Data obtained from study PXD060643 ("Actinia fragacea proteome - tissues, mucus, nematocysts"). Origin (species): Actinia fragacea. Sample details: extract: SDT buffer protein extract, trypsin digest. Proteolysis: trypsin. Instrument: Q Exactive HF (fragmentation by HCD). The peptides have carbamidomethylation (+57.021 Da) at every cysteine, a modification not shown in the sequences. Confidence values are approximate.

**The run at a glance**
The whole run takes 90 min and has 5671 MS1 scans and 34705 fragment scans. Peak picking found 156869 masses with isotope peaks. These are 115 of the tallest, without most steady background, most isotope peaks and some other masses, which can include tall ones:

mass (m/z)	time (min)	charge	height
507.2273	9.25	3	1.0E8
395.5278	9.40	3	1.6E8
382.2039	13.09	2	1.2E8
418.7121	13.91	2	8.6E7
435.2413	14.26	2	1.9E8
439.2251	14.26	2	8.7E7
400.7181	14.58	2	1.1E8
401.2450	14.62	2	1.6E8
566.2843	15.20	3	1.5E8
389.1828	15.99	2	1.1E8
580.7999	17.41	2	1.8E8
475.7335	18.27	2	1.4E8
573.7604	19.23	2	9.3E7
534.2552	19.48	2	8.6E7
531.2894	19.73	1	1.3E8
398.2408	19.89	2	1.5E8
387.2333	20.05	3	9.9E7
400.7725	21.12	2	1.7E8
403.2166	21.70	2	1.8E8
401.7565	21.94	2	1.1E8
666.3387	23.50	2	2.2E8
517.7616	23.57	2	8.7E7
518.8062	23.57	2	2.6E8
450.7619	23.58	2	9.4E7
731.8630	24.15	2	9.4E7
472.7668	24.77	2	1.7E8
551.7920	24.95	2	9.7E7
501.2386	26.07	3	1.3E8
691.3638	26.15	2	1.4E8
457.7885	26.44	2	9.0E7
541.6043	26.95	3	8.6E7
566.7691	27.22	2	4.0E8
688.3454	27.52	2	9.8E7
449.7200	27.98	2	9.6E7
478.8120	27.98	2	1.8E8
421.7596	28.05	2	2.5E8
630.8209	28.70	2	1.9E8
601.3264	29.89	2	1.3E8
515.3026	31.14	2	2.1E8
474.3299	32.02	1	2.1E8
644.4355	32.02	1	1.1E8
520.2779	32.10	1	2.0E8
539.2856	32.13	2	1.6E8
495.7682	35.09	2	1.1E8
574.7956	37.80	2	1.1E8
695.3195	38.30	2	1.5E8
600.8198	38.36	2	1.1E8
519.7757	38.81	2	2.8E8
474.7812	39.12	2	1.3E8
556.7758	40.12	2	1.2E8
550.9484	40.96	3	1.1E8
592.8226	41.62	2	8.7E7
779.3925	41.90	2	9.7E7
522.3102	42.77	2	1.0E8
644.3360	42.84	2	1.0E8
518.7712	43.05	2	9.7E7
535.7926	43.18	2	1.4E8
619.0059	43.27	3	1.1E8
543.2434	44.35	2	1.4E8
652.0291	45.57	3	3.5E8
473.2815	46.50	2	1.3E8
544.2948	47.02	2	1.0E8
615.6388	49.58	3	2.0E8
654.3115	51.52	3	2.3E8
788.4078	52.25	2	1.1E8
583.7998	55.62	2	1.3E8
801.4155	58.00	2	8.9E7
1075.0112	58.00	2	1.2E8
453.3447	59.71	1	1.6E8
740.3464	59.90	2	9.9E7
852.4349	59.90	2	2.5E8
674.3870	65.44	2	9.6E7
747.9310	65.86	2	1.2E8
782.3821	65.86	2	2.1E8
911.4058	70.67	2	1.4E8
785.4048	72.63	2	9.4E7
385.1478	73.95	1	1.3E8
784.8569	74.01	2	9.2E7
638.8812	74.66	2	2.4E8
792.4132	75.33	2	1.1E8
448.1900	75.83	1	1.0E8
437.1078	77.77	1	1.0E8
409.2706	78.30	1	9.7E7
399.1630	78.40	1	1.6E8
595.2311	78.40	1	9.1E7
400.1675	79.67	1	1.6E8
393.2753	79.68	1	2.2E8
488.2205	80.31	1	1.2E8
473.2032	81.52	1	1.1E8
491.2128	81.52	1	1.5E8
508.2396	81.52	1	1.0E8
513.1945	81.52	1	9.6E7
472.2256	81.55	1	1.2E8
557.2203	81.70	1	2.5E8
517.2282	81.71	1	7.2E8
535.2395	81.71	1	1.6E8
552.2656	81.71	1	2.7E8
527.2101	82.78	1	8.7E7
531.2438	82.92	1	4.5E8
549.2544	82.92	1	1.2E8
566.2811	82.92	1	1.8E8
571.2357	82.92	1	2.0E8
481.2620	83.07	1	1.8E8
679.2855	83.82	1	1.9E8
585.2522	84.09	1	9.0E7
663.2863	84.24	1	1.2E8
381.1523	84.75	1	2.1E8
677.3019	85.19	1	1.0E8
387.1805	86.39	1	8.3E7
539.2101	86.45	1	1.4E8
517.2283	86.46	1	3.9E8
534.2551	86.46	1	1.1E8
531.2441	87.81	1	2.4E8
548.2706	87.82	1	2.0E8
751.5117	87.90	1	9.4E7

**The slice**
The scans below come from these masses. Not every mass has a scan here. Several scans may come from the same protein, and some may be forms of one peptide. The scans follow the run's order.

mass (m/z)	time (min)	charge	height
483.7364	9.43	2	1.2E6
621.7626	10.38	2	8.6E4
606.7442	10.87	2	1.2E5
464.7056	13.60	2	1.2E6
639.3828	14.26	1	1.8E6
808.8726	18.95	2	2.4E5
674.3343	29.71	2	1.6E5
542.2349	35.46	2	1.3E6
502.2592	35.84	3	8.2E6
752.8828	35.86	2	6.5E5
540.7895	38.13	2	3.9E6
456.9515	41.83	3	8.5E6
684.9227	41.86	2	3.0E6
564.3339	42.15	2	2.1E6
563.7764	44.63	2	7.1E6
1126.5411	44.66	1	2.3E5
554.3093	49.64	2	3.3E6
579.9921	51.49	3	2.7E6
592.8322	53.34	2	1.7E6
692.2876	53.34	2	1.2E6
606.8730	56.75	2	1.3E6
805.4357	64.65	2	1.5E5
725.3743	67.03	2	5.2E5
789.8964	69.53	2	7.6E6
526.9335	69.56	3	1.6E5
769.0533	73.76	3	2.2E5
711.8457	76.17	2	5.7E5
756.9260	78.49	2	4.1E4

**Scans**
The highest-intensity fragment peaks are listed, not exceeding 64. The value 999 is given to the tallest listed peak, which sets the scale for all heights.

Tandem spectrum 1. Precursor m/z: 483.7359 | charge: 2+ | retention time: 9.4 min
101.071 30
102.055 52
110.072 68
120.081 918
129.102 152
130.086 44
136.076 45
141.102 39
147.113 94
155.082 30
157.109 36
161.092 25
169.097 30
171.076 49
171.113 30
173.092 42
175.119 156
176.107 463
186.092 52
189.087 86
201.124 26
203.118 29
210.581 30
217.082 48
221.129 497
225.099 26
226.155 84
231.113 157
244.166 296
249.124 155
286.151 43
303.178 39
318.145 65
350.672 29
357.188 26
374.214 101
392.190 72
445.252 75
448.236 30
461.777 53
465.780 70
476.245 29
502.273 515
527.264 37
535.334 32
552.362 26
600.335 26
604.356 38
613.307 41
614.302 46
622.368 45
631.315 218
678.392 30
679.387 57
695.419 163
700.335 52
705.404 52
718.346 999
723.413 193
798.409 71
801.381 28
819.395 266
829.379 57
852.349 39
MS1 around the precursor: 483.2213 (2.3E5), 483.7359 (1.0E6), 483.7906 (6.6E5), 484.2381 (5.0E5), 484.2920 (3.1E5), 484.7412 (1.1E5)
Peak assignments: 175.119 [y1], 303.178 [y2], 374.214 [y3], 445.252 [y4], 502.273 [y5], 631.315 [y6], 718.346 [y7], 819.395 [y8], 249.124 [b2], 157.109 [y1-H2O], 286.151 [y2-NH3], 357.188 [y3-NH3], 613.307 [y6-H2O], 700.335 [y7-H2O], 350.672 [y7-H2O²⁺], 801.381 [y8-H2O], 231.113 [b2-H2O], 318.145 [b3-H2O], 221.129 [a2], 161.092 [internal TS-CO], 171.076 [internal TS-H2O], 189.087 [internal TS], 217.082 [internal SE], 101.071 [imm. Q], 102.055 [imm. E], 120.081 [imm. F]
Candidate sequences:
#1 FTSEGAAQR | 0.99
Another precursor seems to contribute: RPLPASTPK/2 at m/z 483.79, with 147.113 [y1], 244.166 [y2], 535.334 [b5], 600.335 [y6], 622.368 [b6], 723.413 [b7]

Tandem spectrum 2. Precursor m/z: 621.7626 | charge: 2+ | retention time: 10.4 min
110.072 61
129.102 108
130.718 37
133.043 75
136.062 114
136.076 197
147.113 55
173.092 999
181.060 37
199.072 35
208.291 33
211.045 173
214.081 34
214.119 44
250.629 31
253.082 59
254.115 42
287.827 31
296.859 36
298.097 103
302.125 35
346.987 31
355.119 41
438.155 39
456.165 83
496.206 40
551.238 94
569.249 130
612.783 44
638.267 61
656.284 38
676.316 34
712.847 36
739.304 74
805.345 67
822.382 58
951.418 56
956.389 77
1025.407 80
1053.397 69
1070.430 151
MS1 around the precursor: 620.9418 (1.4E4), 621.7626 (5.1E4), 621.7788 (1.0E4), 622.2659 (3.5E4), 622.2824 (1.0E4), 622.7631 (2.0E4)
Peak assignments: 173.092 [y2], 298.097 [b2], 355.119 [b3], 456.165 [b4], 569.249 [b5], 656.284 [b6], 956.389 [b9], 1070.430 [b10], 438.155 [b4-H2O], 551.238 [b5-H2O], 638.267 [b6-H2O], 1053.397 [b10-NH3], 133.043 [a1], 110.072 [imm. H]
Candidate sequences:
#1 CHGTISQDGNPG | 0.99

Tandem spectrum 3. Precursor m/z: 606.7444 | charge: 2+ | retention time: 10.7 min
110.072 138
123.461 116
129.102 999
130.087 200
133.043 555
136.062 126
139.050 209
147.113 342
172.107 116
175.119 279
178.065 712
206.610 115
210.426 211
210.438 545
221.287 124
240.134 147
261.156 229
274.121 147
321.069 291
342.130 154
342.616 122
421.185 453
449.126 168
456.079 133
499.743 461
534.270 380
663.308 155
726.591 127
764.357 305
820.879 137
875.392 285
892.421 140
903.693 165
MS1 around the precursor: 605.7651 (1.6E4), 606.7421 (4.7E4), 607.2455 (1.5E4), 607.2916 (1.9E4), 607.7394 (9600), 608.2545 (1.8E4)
Peak assignments: none
Candidate sequences: unknown

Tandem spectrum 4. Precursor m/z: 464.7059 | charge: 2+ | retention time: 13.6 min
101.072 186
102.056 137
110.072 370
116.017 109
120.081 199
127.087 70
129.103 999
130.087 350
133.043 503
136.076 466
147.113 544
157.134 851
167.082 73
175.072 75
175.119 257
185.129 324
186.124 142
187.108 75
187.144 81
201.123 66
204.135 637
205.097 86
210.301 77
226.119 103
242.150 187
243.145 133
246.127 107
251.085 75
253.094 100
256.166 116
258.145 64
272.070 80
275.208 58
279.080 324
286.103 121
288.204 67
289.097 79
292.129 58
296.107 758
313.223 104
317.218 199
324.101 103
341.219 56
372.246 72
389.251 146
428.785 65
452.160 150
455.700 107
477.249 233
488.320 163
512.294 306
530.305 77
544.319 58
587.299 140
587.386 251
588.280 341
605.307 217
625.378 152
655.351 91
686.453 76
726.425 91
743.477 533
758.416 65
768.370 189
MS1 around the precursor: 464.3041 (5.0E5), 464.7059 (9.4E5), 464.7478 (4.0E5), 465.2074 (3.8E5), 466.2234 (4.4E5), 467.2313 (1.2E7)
Peak assignments: 147.113 [y1], 204.135 [y2], 317.218 [y3], 477.249 [y4], 605.307 [y5], 768.370 [y6], 324.101 [b2], 452.160 [b3], 129.103 [y1-H2O], 130.087 [y1-NH3], 186.124 [y2-H2O], 187.108 [y2-NH3], 588.280 [y5-NH3], 133.043 [a1], 296.107 [a2], 455.700 [precursor-H2O²⁺], 101.072 [imm. Q], 136.076 [imm. Y]
Candidate sequences:
#1 CYQCIGK | 0.99

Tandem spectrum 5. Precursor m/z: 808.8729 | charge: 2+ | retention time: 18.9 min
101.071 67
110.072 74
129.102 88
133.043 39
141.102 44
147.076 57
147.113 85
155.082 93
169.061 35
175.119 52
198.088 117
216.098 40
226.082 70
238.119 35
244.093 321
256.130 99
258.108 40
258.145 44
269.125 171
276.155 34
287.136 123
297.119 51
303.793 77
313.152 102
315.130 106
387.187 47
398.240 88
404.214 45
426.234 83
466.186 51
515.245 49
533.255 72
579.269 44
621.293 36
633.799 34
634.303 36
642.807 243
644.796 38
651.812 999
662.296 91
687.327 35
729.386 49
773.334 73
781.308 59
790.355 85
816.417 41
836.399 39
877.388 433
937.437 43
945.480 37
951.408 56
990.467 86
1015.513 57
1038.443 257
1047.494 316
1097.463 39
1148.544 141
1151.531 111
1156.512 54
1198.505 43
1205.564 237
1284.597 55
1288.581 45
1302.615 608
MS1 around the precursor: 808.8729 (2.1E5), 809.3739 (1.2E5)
Peak assignments: none
Candidate sequences: not identified

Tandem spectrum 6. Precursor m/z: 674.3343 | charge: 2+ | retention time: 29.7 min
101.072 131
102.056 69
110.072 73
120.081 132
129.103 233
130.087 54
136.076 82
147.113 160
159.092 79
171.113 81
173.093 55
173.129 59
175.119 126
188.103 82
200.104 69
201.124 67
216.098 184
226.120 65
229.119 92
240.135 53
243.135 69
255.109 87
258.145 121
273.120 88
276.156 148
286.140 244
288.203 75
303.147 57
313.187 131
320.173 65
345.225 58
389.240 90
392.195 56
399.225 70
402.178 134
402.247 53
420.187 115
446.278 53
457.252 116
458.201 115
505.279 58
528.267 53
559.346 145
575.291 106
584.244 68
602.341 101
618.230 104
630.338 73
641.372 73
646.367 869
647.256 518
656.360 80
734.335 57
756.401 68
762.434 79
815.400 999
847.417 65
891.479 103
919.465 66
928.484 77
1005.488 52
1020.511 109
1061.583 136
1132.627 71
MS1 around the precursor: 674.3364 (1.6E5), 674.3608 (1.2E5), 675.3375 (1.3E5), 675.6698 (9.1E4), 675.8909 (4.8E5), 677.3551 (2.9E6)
Peak assignments: 175.119 [y1], 402.247 [y3], 815.400 [y7], 928.484 [y8], 420.187 [b5], 402.178 [b5-H2O], 392.195 [a5], 216.098 [internal GSA], 273.120 [internal GGSA], 101.072 [imm. Q], 120.081 [imm. F]
Candidate sequences:
#1 FGGSAIPSNDQVR | 0.70

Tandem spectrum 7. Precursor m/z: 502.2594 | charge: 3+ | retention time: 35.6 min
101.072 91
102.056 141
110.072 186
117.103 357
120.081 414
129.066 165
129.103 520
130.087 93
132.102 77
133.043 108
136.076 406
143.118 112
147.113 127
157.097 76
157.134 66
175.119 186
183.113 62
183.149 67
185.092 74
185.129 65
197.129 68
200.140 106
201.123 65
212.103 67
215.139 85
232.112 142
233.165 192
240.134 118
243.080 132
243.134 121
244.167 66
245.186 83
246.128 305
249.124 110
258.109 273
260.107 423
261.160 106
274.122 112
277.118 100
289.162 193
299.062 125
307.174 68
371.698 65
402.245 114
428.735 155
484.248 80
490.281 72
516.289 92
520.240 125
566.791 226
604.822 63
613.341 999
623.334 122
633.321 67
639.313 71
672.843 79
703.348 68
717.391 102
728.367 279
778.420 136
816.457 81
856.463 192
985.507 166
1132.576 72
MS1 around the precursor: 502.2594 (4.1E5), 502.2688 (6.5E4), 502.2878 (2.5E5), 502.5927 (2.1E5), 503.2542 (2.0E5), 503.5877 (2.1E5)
Peak assignments: 175.119 [y1], 289.162 [y3], 402.245 [y4], 516.289 [y5], 613.341 [y6], 307.174 [y6²⁺], 728.367 [y7], 856.463 [y8], 428.735 [y8²⁺], 985.507 [y9], 1132.576 [y10], 566.791 [y10²⁺], 623.334 [y11²⁺], 703.348 [y12²⁺], 260.107 [b2], 484.248 [y9-H2O²⁺], 232.112 [a2], 212.103 [internal PN], 233.165 [internal IF-CO], 246.128 [internal CI-CO], 249.124 [internal FE-CO], 261.160 [internal IF], 274.122 [internal CI], 277.118 [internal FE], 520.240 [internal FEKD], 102.056 [imm. E], 120.081 [imm. F], 133.043 [imm. C(cam)]
Candidate sequences:
#1 VCIFEKDPNLGGR | 0.99

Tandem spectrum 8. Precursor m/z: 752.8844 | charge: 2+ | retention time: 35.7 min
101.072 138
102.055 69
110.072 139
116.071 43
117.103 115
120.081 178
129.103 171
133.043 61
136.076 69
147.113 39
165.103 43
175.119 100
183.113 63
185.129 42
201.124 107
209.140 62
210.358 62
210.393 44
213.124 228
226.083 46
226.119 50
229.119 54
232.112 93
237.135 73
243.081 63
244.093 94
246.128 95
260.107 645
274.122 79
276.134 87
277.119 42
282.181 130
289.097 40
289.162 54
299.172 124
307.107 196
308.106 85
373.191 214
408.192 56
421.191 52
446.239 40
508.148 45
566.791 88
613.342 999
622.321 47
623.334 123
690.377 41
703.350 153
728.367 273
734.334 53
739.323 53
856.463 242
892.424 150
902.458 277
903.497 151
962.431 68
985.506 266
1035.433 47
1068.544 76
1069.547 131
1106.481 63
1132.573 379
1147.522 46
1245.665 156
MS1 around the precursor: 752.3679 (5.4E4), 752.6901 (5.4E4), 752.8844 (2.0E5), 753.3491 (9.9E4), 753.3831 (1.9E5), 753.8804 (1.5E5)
Same neutral mass as scan 7, in a different charge state and at about the same time. The peaks in common include scan 7's y6, y7, y8, y9, y10, y10²⁺, y11²⁺ and y12²⁺.
Peak assignments: 175.119 [y1], 289.162 [y3], 613.342 [y6], 728.367 [y7], 856.463 [y8], 985.506 [y9], 1132.573 [y10], 566.791 [y10²⁺], 1245.665 [y11], 623.334 [y11²⁺], 703.350 [y12²⁺], 260.107 [b2], 373.191 [b3], 892.424 [b7], 232.112 [a2], 246.128 [internal CI-CO], 274.122 [internal CI], 277.119 [internal FE], 421.191 [internal CIF], 102.055 [imm. E], 120.081 [imm. F], 133.043 [imm. C(cam)]
Candidate sequences:
#1 VCIFEKDPNLGGR | 0.99

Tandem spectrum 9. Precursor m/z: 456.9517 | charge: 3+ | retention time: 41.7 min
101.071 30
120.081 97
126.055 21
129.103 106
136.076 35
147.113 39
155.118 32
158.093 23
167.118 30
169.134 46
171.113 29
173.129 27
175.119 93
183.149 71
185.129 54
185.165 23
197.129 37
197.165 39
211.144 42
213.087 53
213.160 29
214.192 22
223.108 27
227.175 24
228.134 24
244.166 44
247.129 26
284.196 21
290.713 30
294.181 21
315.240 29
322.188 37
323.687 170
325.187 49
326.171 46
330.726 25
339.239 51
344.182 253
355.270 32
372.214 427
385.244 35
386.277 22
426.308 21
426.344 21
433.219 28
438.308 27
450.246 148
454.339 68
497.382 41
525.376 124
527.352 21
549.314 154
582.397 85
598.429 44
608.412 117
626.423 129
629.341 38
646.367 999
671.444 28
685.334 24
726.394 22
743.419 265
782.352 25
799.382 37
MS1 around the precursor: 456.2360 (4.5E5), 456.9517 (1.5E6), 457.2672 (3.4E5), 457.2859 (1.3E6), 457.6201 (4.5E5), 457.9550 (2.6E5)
Peak assignments: 175.119 [y1], 322.188 [y2], 450.246 [y3], 549.314 [y4], 646.367 [y5], 323.687 [y5²⁺], 743.419 [y6], 372.214 [y6²⁺], 355.270 [b3], 454.339 [b4], 525.376 [b5], 626.423 [b6], 158.093 [y1-NH3], 433.219 [y3-NH3], 629.341 [y5-NH3], 726.394 [y6-NH3], 169.134 [b3-H2O²⁺], 608.412 [b6-H2O], 214.192 [a2], 426.344 [a4], 497.382 [a5], 598.429 [a6], 171.113 [internal VA], 185.165 [internal IV-CO], 197.129 [internal PV], 213.160 [internal IV], 227.175 [internal II], 228.134 [internal VQ], 284.196 [internal IVA], 294.181 [internal PPV], 325.187 [internal PVQ], 385.244 [internal IVAT], 101.071 [imm. Q], 120.081 [imm. F]
Candidate sequences:
#1 KIIVATPPVQFR | 0.99

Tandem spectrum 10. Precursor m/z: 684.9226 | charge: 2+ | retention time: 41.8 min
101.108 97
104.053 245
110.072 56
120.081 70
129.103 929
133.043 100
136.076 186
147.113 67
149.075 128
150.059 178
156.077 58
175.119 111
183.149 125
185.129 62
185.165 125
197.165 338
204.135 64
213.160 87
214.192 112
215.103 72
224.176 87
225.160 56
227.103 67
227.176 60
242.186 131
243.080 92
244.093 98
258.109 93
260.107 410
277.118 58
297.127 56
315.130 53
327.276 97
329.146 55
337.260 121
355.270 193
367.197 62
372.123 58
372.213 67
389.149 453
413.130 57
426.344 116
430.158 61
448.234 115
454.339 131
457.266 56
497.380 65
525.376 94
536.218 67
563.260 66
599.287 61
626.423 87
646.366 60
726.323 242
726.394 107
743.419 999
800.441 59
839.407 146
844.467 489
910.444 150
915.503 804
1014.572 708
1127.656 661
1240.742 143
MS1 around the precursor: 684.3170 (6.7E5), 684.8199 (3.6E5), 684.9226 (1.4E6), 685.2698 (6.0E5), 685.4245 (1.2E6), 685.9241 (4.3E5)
Same neutral mass as scan 9, in a different charge state and at about the same time. The peaks in common include that scan's b3, b4, b5, b6, y1, y5, y6 and y6²⁺.
Peak assignments: 175.119 [y1], 646.366 [y5], 743.419 [y6], 372.213 [y6²⁺], 844.467 [y7], 915.503 [y8], 1014.572 [y9], 1127.656 [y10], 1240.742 [y11], 242.186 [b2], 355.270 [b3], 454.339 [b4], 525.376 [b5], 626.423 [b6], 726.394 [y6-NH3], 224.176 [b2-H2O], 225.160 [b2-NH3], 337.260 [b3-H2O], 101.108 [a1], 214.192 [a2], 327.276 [a3], 426.344 [a4], 497.380 [a5], 185.165 [internal IV-CO], 213.160 [internal IV], 227.176 [internal II], 367.197 [internal ATPP], 120.081 [imm. F]
Candidate sequences:
#1 KIIVATPPVQFR | 0.99

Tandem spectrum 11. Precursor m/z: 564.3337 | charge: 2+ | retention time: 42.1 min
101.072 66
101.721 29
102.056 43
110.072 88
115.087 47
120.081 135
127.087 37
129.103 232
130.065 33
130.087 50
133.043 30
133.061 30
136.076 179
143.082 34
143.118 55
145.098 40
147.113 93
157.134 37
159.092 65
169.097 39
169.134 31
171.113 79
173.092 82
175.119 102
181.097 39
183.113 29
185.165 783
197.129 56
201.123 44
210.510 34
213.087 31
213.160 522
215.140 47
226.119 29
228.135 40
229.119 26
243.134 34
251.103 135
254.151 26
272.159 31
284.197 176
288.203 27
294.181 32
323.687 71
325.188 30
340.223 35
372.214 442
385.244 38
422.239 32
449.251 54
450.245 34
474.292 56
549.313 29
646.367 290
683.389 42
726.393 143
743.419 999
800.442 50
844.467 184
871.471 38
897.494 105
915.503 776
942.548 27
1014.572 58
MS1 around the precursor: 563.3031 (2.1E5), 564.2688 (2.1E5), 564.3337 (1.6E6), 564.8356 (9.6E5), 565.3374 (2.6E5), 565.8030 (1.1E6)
Against scan 10, the neutral mass is about 241.18 Da lighter. Shared peaks include that scan's y1, y5, y6, y6²⁺, y7, y8 and y9. Moved by the same mass: that scan's b4 to 213.160 (b2 here), b5 to 284.197 (b3 here), b6 to 385.244 (b4 here).
Peak assignments: 175.119 [y1], 450.245 [y3], 549.313 [y4], 646.367 [y5], 323.687 [y5²⁺], 743.419 [y6], 372.214 [y6²⁺], 844.467 [y7], 915.503 [y8], 1014.572 [y9], 213.160 [b2], 284.197 [b3], 385.244 [b4], 726.393 [y6-NH3], 897.494 [y8-H2O], 449.251 [y8-H2O²⁺], 185.165 [a2], 143.118 [internal VA-CO], 145.098 [internal AT-CO], 169.134 [internal PV-CO], 171.113 [internal VA], 173.092 [internal AT], 197.129 [internal PV], 228.135 [internal VQ], 254.151 [internal VAT-H2O], 272.159 [internal VAT], 294.181 [internal PPV], 325.188 [internal PVQ], 422.239 [internal PPVQ], 101.072 [imm. Q], 120.081 [imm. F]
Candidate sequences:
#1 IVATPPVQFR | 0.99

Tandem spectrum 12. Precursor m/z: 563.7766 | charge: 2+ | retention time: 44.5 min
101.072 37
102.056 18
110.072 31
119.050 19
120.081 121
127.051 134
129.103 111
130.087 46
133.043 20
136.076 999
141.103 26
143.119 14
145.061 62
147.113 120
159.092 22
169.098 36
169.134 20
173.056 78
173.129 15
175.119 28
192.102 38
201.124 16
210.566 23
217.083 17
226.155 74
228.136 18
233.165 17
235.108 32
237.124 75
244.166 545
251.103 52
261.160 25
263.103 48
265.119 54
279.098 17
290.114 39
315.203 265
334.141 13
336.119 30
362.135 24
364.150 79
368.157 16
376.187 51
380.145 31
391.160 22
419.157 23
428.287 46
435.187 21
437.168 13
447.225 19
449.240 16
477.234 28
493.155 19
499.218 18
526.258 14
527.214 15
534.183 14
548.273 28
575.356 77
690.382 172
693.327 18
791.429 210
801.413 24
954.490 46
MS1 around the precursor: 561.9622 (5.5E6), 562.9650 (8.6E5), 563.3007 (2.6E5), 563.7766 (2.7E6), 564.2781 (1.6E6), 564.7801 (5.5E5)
Peak assignments: 147.113 [y1], 244.166 [y2], 315.203 [y3], 428.287 [y4], 575.356 [y5], 690.382 [y6], 791.429 [y7], 954.490 [y8], 173.056 [b2], 336.119 [b3], 437.168 [b4], 129.103 [y1-H2O], 130.087 [y1-NH3], 226.155 [y2-H2O], 526.258 [y9-H2O²⁺], 419.157 [b4-H2O], 534.183 [b5-H2O], 145.061 [a2], 141.103 [internal AP-CO], 169.098 [internal AP], 217.083 [internal TD], 233.165 [internal FI-CO], 235.108 [internal DF-CO], 237.124 [internal YT-CO], 251.103 [internal DY-CO], 261.160 [internal FI], 263.103 [internal DF], 265.119 [internal YT], 279.098 [internal DY], 362.135 [internal DYT-H2O], 364.150 [internal TDF], 376.187 [internal DFI], 380.145 [internal DYT], 447.225 [internal DFIA], 477.234 [internal TDFI], 527.214 [internal YTDF], 120.081 [imm. F], 136.076 [imm. Y]
Candidate sequences:
#1 GDYTDFIAPK | 0.99

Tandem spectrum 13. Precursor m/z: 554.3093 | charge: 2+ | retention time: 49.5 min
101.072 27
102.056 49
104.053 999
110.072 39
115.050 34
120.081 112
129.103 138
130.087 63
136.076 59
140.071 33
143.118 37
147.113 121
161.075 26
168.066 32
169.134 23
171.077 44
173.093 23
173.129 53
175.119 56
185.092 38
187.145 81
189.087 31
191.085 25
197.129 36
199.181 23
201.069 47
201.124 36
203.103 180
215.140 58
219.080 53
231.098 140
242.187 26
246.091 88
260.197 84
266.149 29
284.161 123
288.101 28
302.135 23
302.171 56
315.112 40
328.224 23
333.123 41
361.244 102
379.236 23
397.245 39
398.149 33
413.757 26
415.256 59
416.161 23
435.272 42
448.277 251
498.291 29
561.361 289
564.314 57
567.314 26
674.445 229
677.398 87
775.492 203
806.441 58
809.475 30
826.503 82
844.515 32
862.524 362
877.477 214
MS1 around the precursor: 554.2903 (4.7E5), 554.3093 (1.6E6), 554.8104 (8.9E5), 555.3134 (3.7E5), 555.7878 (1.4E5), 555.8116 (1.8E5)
Peak assignments: 147.113 [y1], 260.197 [y2], 361.244 [y3], 448.277 [y4], 561.361 [y5], 674.445 [y6], 775.492 [y7], 862.524 [y8], 115.050 [b2], 246.091 [b3], 333.123 [b4], 129.103 [y1-H2O], 130.087 [y1-NH3], 242.187 [y2-H2O], 844.515 [y8-H2O], 315.112 [b4-H2O], 416.161 [b5-H2O], 171.077 [internal ST-H2O], 173.129 [internal IS-CO], 187.145 [internal TI-CO], 189.087 [internal ST], 191.085 [internal MS-CO], 197.129 [internal TI-H2O], 201.069 [internal MS-H2O], 201.124 [internal IS], 215.140 [internal TI], 219.080 [internal MS], 284.161 [internal STI-H2O], 302.171 [internal STI], 328.224 [internal TII], 415.256 [internal STII], 104.053 [imm. M]
Candidate sequences:
#1 GGMSTIISTLK | 0.99

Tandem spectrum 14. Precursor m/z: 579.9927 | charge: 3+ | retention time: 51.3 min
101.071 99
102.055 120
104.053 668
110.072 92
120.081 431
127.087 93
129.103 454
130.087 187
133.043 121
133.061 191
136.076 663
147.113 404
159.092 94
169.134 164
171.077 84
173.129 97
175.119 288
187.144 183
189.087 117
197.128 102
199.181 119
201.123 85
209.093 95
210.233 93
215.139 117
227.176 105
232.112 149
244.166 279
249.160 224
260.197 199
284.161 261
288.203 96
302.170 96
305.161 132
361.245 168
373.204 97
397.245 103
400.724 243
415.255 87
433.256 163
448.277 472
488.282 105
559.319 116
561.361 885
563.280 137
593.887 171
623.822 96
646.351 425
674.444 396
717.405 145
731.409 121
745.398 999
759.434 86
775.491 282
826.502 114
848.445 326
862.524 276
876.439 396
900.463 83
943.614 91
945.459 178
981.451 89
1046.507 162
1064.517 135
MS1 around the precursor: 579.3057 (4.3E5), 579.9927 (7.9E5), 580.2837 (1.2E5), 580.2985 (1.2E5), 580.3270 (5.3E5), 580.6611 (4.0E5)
Against scan 13, the neutral mass is about 630.35 Da heavier. Shared peaks include that scan's y1, y2, y3, y4, y5, y6, y7 and y8. Shifted by that mass: that scan's b2 to 745.398 (b7 here), b3 to 876.439 (b8 here).
Peak assignments: 147.113 [y1], 260.197 [y2], 361.245 [y3], 448.277 [y4], 561.361 [y5], 674.444 [y6], 775.491 [y7], 862.524 [y8], 731.409 [y14²⁺], 433.256 [b3], 745.398 [b7], 373.204 [b7²⁺], 876.439 [b8], 1064.517 [b10], 129.103 [y1-H2O], 130.087 [y1-NH3], 488.282 [y9-H2O²⁺], 945.459 [b9-H2O], 1046.507 [b10-H2O], 249.160 [a2], 717.405 [a7], 848.445 [a8], 171.077 [internal ST-H2O], 173.129 [internal IS-CO], 187.144 [internal TI-CO], 189.087 [internal ST], 197.128 [internal TI-H2O], 199.181 [internal II-CO], 201.123 [internal IS], 215.139 [internal TI], 227.176 [internal II], 284.161 [internal STI-H2O], 302.170 [internal STI], 415.255 [internal STII], 104.053 [imm. M], 136.076 [imm. Y]
Candidate sequences:
#1 YIRPTGGMSTIISTLK | 0.99

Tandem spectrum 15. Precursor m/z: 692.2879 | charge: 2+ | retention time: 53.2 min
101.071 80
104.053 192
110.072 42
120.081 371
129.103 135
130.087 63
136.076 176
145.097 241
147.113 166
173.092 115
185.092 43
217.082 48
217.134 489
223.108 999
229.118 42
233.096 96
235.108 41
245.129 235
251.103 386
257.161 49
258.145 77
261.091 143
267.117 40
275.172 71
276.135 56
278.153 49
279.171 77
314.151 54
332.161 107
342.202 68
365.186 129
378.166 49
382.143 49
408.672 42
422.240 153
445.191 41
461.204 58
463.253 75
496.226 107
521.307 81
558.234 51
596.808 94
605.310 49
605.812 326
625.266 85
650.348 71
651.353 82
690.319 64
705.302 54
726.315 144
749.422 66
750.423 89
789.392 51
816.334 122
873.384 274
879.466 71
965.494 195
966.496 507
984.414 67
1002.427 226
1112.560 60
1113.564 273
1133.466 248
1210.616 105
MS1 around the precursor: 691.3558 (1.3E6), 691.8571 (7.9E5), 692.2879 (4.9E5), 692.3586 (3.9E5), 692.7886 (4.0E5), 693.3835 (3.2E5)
Peak assignments: 147.113 [y1], 278.153 [y2], 365.186 [y3], 496.226 [y4], 625.266 [y5], 726.315 [y6], 873.384 [y7], 1002.427 [y8], 1133.466 [y9], 251.103 [b2], 382.143 [b3], 129.103 [y1-H2O], 130.087 [y1-NH3], 984.414 [y8-H2O], 558.234 [y9-H2O²⁺], 223.108 [a2], 233.096 [internal ME-CO], 261.091 [internal ME], 378.166 [internal EFT], 104.053 [imm. M], 120.081 [imm. F], 136.076 [imm. Y]
Candidate sequences:
#1 SYMEFTEMSMK | 0.99
Another precursor seems to contribute: TAPFSEVEVFQK/2 at m/z 691.36, with 173.092 [b2], 275.172 [y2], 422.240 [y3], 521.307 [y4], 650.348 [y5], 749.422 [y6], 965.494 [y8], 1112.560 [y9]

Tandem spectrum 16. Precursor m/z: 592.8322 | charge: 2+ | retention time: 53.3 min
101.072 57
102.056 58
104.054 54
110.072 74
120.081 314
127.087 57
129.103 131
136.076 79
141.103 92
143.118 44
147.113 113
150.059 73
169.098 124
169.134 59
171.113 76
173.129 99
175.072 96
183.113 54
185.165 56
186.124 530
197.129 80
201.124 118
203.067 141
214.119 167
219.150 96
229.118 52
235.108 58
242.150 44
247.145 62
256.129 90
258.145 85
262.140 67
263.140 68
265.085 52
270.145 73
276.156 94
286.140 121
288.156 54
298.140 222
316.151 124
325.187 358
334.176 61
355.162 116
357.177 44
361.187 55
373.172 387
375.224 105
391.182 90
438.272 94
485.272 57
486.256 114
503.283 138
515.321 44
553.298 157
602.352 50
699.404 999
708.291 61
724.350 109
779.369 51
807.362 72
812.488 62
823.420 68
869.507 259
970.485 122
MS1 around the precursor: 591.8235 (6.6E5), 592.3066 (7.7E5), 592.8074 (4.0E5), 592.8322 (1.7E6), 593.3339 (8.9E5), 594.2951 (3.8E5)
Peak assignments: 147.113 [y1], 262.140 [y2], 375.224 [y3], 503.283 [y4], 602.352 [y5], 699.404 [y6], 812.488 [y7], 869.507 [y8], 203.067 [b2], 316.151 [b3], 373.172 [b4], 486.256 [b5], 129.103 [y1-H2O], 485.272 [y4-H2O], 298.140 [b3-H2O], 355.162 [b4-H2O], 175.072 [a2], 288.156 [a3], 258.145 [internal SIG], 325.187 [internal PVQ], 357.177 [internal QLD], 438.272 [internal IPVQ], 553.298 [internal PVQLD], 101.072 [imm. Q]
Candidate sequences:
#1 DSIGIPVQLDK | 0.99

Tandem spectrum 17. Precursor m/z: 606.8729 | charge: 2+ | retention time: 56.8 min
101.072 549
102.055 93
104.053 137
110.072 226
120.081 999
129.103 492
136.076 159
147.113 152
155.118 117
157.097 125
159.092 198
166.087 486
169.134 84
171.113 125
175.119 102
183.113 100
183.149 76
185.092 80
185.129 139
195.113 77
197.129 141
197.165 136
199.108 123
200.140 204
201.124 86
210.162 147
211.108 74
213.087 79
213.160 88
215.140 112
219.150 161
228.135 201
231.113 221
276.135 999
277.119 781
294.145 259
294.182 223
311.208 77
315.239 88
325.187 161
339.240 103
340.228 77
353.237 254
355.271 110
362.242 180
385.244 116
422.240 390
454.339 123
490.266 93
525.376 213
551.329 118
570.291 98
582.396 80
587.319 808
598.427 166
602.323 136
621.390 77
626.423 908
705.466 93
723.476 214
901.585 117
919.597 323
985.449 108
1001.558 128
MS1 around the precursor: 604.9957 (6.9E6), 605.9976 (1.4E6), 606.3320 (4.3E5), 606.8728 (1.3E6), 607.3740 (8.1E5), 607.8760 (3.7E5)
Relative to scan 10, the neutral mass is about 156.10 Da lighter. Shared peaks include scan 10's b3, b4, b5 and b6. Shifted by that mass: that scan's y5 to 490.266 (y4 here), y6 to 587.319 (y5 here).
Peak assignments: 166.087 [y1], 294.145 [y2], 490.266 [y4], 587.319 [y5], 355.271 [b3], 454.339 [b4], 525.376 [b5], 626.423 [b6], 723.476 [b7], 362.242 [b7²⁺], 919.597 [b9], 276.135 [y2-H2O], 277.119 [y2-NH3], 570.291 [y5-NH3], 705.466 [b7-H2O], 353.237 [b7-H2O²⁺], 901.585 [b9-H2O], 598.427 [a6], 169.134 [internal PV-CO], 171.113 [internal VA], 195.113 [internal PP], 197.129 [internal PV], 199.108 [internal TP], 200.140 [internal VQ-CO], 213.160 [internal IV], 228.135 [internal VQ], 294.182 [internal PPV], 325.187 [internal PVQ], 385.244 [internal IVAT], 422.240 [internal PPVQ], 101.072 [imm. Q], 120.081 [imm. F]
Candidate sequences:
#1 KIIVATPPVQF | 0.99

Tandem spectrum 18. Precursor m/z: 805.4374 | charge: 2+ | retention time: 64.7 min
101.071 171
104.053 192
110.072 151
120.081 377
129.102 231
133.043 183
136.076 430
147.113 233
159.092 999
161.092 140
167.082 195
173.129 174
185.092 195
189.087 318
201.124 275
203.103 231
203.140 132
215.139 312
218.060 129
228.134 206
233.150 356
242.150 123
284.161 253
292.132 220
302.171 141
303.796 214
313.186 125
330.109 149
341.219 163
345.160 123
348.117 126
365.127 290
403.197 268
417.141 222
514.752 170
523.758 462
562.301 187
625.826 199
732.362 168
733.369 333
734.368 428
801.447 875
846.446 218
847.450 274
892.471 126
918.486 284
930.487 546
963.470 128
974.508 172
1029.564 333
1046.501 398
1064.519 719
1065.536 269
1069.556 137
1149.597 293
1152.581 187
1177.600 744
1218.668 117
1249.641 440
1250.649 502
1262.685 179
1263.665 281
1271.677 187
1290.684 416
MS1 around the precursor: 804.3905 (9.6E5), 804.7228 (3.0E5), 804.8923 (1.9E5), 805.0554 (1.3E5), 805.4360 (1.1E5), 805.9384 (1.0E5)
Peak assignments: 233.150 [y2], 963.470 [b9], 1064.519 [b10], 1177.600 [b11], 1290.684 [b12], 215.139 [y2-H2O], 302.171 [y3-H2O], 847.450 [y8-H2O], 1046.501 [b10-H2O], 523.758 [b10-H2O²⁺], 1262.685 [a12], 104.053 [imm. M], 136.076 [imm. Y]
Candidate sequences:
#1 YIRPTGGMSTIISTL | 0.75

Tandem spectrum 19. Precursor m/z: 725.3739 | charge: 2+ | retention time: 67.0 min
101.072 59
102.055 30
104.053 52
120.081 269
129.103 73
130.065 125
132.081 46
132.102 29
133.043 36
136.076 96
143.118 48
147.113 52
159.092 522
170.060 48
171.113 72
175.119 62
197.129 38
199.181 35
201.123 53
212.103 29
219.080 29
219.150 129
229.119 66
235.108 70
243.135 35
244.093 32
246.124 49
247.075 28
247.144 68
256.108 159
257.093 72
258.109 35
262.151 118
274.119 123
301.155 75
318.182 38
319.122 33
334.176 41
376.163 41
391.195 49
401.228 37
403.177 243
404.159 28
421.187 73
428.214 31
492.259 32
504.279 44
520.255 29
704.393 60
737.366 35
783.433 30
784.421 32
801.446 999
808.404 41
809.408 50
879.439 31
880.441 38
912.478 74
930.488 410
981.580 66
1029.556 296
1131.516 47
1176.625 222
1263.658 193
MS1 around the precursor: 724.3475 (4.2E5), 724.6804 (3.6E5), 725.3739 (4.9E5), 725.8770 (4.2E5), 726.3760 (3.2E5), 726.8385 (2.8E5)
Peak assignments: 175.119 [y1], 262.151 [y2], 391.195 [y3], 504.279 [y4], 704.393 [y6], 801.446 [y7], 401.228 [y7²⁺], 930.488 [y8], 1029.556 [y9], 1176.625 [y10], 1263.658 [y11], 274.119 [b2], 421.187 [b3], 520.255 [b4], 783.433 [y7-H2O], 784.421 [y7-NH3], 912.478 [y8-H2O], 256.108 [b2-H2O], 403.177 [b3-H2O], 246.124 [a2], 492.259 [a4], 201.123 [internal SL], 219.150 [internal FV-CO], 229.119 [internal VE], 235.108 [internal SF], 243.135 [internal IE], 247.144 [internal FV], 334.176 [internal SFV], 102.055 [imm. E], 120.081 [imm. F], 159.092 [imm. W]
Candidate sequences:
#1 WSFVEPSLIESR | 0.99

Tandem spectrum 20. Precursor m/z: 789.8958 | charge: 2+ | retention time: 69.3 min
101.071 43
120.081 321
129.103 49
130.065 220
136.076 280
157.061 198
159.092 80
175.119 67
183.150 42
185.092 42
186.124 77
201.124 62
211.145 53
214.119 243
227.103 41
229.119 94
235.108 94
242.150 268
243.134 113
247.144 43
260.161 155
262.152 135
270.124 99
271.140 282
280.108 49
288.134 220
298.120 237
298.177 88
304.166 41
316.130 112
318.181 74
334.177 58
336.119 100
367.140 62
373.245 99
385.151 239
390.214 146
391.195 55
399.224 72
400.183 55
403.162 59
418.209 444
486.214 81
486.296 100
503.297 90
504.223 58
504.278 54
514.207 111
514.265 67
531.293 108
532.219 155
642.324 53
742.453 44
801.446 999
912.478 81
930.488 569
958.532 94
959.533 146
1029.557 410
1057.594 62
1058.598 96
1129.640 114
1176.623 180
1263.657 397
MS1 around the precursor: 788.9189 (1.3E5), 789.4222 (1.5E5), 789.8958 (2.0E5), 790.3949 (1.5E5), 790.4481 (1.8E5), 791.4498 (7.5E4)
Relative to scan 19, the neutral mass is about 129.04 Da heavier. The peaks in common include scan 19's y2, y3, y4, y7, y8, y9, y10 and y11. Shifted by that mass: that scan's b2 to 403.162 (b3 here).
Peak assignments: 175.119 [y1], 262.152 [y2], 391.195 [y3], 504.278 [y4], 801.446 [y7], 930.488 [y8], 1029.557 [y9], 1176.623 [y10], 1263.657 [y11], 316.130 [b2], 403.162 [b3], 912.478 [y8-H2O], 298.120 [b2-H2O], 385.151 [b3-H2O], 532.219 [b4-H2O], 288.134 [a2], 185.092 [internal PS], 201.124 [internal SL], 227.103 [internal EP], 229.119 [internal VE], 235.108 [internal SF], 243.134 [internal IE], 247.144 [internal FV], 298.177 [internal PSL], 334.177 [internal SFV], 120.081 [imm. F], 159.092 [imm. W]
Candidate sequences:
#1 EWSFVEPSLIESR | 0.99

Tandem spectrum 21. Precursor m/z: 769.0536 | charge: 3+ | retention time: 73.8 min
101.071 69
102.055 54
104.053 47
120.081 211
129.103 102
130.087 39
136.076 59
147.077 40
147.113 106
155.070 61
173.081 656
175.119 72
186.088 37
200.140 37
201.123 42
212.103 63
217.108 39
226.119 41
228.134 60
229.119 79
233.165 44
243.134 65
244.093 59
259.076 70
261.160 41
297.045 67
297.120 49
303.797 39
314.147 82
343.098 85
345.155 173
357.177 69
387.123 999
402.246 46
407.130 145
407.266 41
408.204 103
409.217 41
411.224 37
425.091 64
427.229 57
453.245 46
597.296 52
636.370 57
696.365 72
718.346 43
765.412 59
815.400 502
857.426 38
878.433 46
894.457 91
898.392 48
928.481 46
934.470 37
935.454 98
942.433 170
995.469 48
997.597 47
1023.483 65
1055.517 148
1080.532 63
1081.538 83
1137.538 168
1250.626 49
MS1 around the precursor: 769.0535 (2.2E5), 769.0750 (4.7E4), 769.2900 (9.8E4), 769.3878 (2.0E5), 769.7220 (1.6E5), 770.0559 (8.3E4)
Peak assignments: 175.119 [y1], 402.246 [y3], 718.346 [y6], 815.400 [y7], 408.204 [y7²⁺], 928.481 [y8], 186.088 [b2], 314.147 [b3], 427.229 [b4], 857.426 [b7], 1080.532 [y20-NH3²⁺], 297.120 [b3-NH3], 409.217 [b4-H2O], 101.071 [a1], 120.081 [imm. F]
Candidate sequences:
#1 QGQIPFWTFGGSAIPSNDQVR | 0.90

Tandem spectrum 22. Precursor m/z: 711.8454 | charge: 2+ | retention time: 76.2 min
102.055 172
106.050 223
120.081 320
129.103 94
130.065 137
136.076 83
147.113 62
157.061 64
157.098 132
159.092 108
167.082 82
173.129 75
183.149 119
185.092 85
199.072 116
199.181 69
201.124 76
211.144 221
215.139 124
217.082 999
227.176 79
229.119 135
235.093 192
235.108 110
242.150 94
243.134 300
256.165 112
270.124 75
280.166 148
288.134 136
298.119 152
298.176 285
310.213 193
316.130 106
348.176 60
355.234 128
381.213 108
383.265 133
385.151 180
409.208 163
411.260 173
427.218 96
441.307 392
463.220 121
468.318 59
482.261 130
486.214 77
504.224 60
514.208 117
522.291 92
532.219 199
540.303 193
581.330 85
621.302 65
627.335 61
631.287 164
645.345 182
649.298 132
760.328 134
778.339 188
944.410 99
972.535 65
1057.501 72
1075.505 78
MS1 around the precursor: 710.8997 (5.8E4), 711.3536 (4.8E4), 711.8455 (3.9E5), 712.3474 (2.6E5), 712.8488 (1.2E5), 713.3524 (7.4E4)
Against scan 20, this peptide measures about 156.10 Da lighter. The peaks in common include scan 20's b2. Moved by the same mass: that scan's y2 to 106.050 (y1 here), y3 to 235.093 (y2 here), y4 to 348.176 (y3 here), y7 to 645.345 (y6 here).
Peak assignments: 106.050 [y1], 235.093 [y2], 348.176 [y3], 645.345 [y6], 316.130 [b2], 649.298 [b5], 778.339 [b6], 1075.505 [b9], 217.082 [y2-H2O], 627.335 [y6-H2O], 298.119 [b2-H2O], 385.151 [b3-H2O], 532.219 [b4-H2O], 631.287 [b5-H2O], 760.328 [b6-H2O], 944.410 [b8-H2O], 1057.501 [b9-H2O], 102.055 [a1], 288.134 [a2], 621.302 [a5], 157.098 [internal PS-CO], 167.082 [internal PS-H2O], 173.129 [internal SL-CO], 185.092 [internal PS], 199.181 [internal LI-CO], 201.124 [internal SL], 215.139 [internal IE-CO], 227.176 [internal LI], 229.119 [internal VE], 235.108 [internal SF], 243.134 [internal IE], 280.166 [internal PSL-H2O], 298.176 [internal PSL], 411.260 [internal PSLI], 427.218 [internal EPSL], 463.220 [internal SFVE], 540.303 [internal PSLIE], 120.081 [imm. F], 159.092 [imm. W]
Candidate sequences:
#1 EWSFVEPSLIES | 0.99

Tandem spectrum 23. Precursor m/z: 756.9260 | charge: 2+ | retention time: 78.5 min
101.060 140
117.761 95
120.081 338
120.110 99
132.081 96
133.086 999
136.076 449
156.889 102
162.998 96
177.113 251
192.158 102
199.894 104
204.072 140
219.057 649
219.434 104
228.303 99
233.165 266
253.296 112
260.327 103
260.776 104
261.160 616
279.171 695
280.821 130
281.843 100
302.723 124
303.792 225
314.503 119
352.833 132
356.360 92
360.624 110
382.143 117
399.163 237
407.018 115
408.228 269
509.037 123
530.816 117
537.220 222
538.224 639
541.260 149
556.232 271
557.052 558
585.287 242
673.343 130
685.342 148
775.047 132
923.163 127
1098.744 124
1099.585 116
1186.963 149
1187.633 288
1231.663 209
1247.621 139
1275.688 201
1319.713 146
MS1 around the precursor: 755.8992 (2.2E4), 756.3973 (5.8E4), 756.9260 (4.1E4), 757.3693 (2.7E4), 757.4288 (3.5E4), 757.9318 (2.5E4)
Peak assignments: none
Candidate sequences: none found

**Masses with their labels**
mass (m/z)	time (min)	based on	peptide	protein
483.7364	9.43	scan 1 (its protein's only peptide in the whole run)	FTSEGAAQR	Lupus La protein homolog (A0A6P8IAG4) (rests on one peptide)
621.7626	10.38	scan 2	CHGTISQDGNPG	Uncharacterized protein LOC116295397 (A0A6P8HUT3)
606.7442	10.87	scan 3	no label	-
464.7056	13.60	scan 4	CYQCIGK	A disintegrin and metalloproteinase with thrombospondin motifs adt-2-like (A0A6P8H0I0)
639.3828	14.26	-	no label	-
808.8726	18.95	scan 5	no label	-
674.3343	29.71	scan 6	FGGSAIPSNDQVR (uncertain)	Protein ERGIC-53-like (A0A6P8ILB3), if the peptide is right
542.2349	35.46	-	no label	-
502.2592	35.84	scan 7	VCIFEKDPNLGGR	Amine oxidase (A0A6P8HWT9)
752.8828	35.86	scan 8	VCIFEKDPNLGGR	Amine oxidase (A0A6P8HWT9)
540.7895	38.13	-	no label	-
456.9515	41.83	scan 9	KIIVATPPVQFR	Amine oxidase (A0A6P8HWT9)
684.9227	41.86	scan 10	KIIVATPPVQFR	Amine oxidase (A0A6P8HWT9)
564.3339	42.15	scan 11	IVATPPVQFR	Amine oxidase (A0A6P8HWT9)
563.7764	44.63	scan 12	GDYTDFIAPK	Amine oxidase (A0A6P8HWT9)
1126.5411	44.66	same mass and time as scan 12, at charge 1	GDYTDFIAPK	Amine oxidase (A0A6P8HWT9)
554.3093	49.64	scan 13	GGMSTIISTLK	Amine oxidase (A0A6P8HWT9)
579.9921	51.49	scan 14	YIRPTGGMSTIISTLK	Amine oxidase (A0A6P8HWT9)
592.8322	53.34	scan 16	DSIGIPVQLDK	Uncharacterized protein LOC116295397 (A0A6P8HUT3)
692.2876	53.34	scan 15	SYMEFTEMSMK	Amine oxidase (A0A6P8HWT9)
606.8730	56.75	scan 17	KIIVATPPVQF	Amine oxidase (A0A6P8HWT9)
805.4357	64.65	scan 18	YIRPTGGMSTIISTL (uncertain)	Amine oxidase (A0A6P8HWT9), if the peptide is right
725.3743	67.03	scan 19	WSFVEPSLIESR	Amine oxidase (A0A6P8HWT9)
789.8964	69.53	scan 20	EWSFVEPSLIESR	Amine oxidase (A0A6P8HWT9)
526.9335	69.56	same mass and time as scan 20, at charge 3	EWSFVEPSLIESR	Amine oxidase (A0A6P8HWT9)
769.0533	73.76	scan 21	QGQIPFWTFGGSAIPSNDQVR	Protein ERGIC-53-like (A0A6P8ILB3)
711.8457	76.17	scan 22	EWSFVEPSLIES	Amine oxidase (A0A6P8HWT9)
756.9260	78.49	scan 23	no label	-

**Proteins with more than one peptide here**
- Scans 2 and 16: 2 peptides of Uncharacterized protein LOC116295397 (LOC116295397, A0A6P8HUT3, Actinia tenebrosa). These scans cover residues 28-38 and 390-401 of its 538 residues.
- Scans 7, 8, 9, 10, 11, 12, 13, 14, 15, 17, 19, 20 and 22: 11 peptides of Amine oxidase (LOC116296883, A0A6P8HWT9, Actinia tenebrosa). These scans cover residues 116-128, 169-181, 255-275, 280-295 and 334-345 of its 564 residues. Scan 18 may belong here too.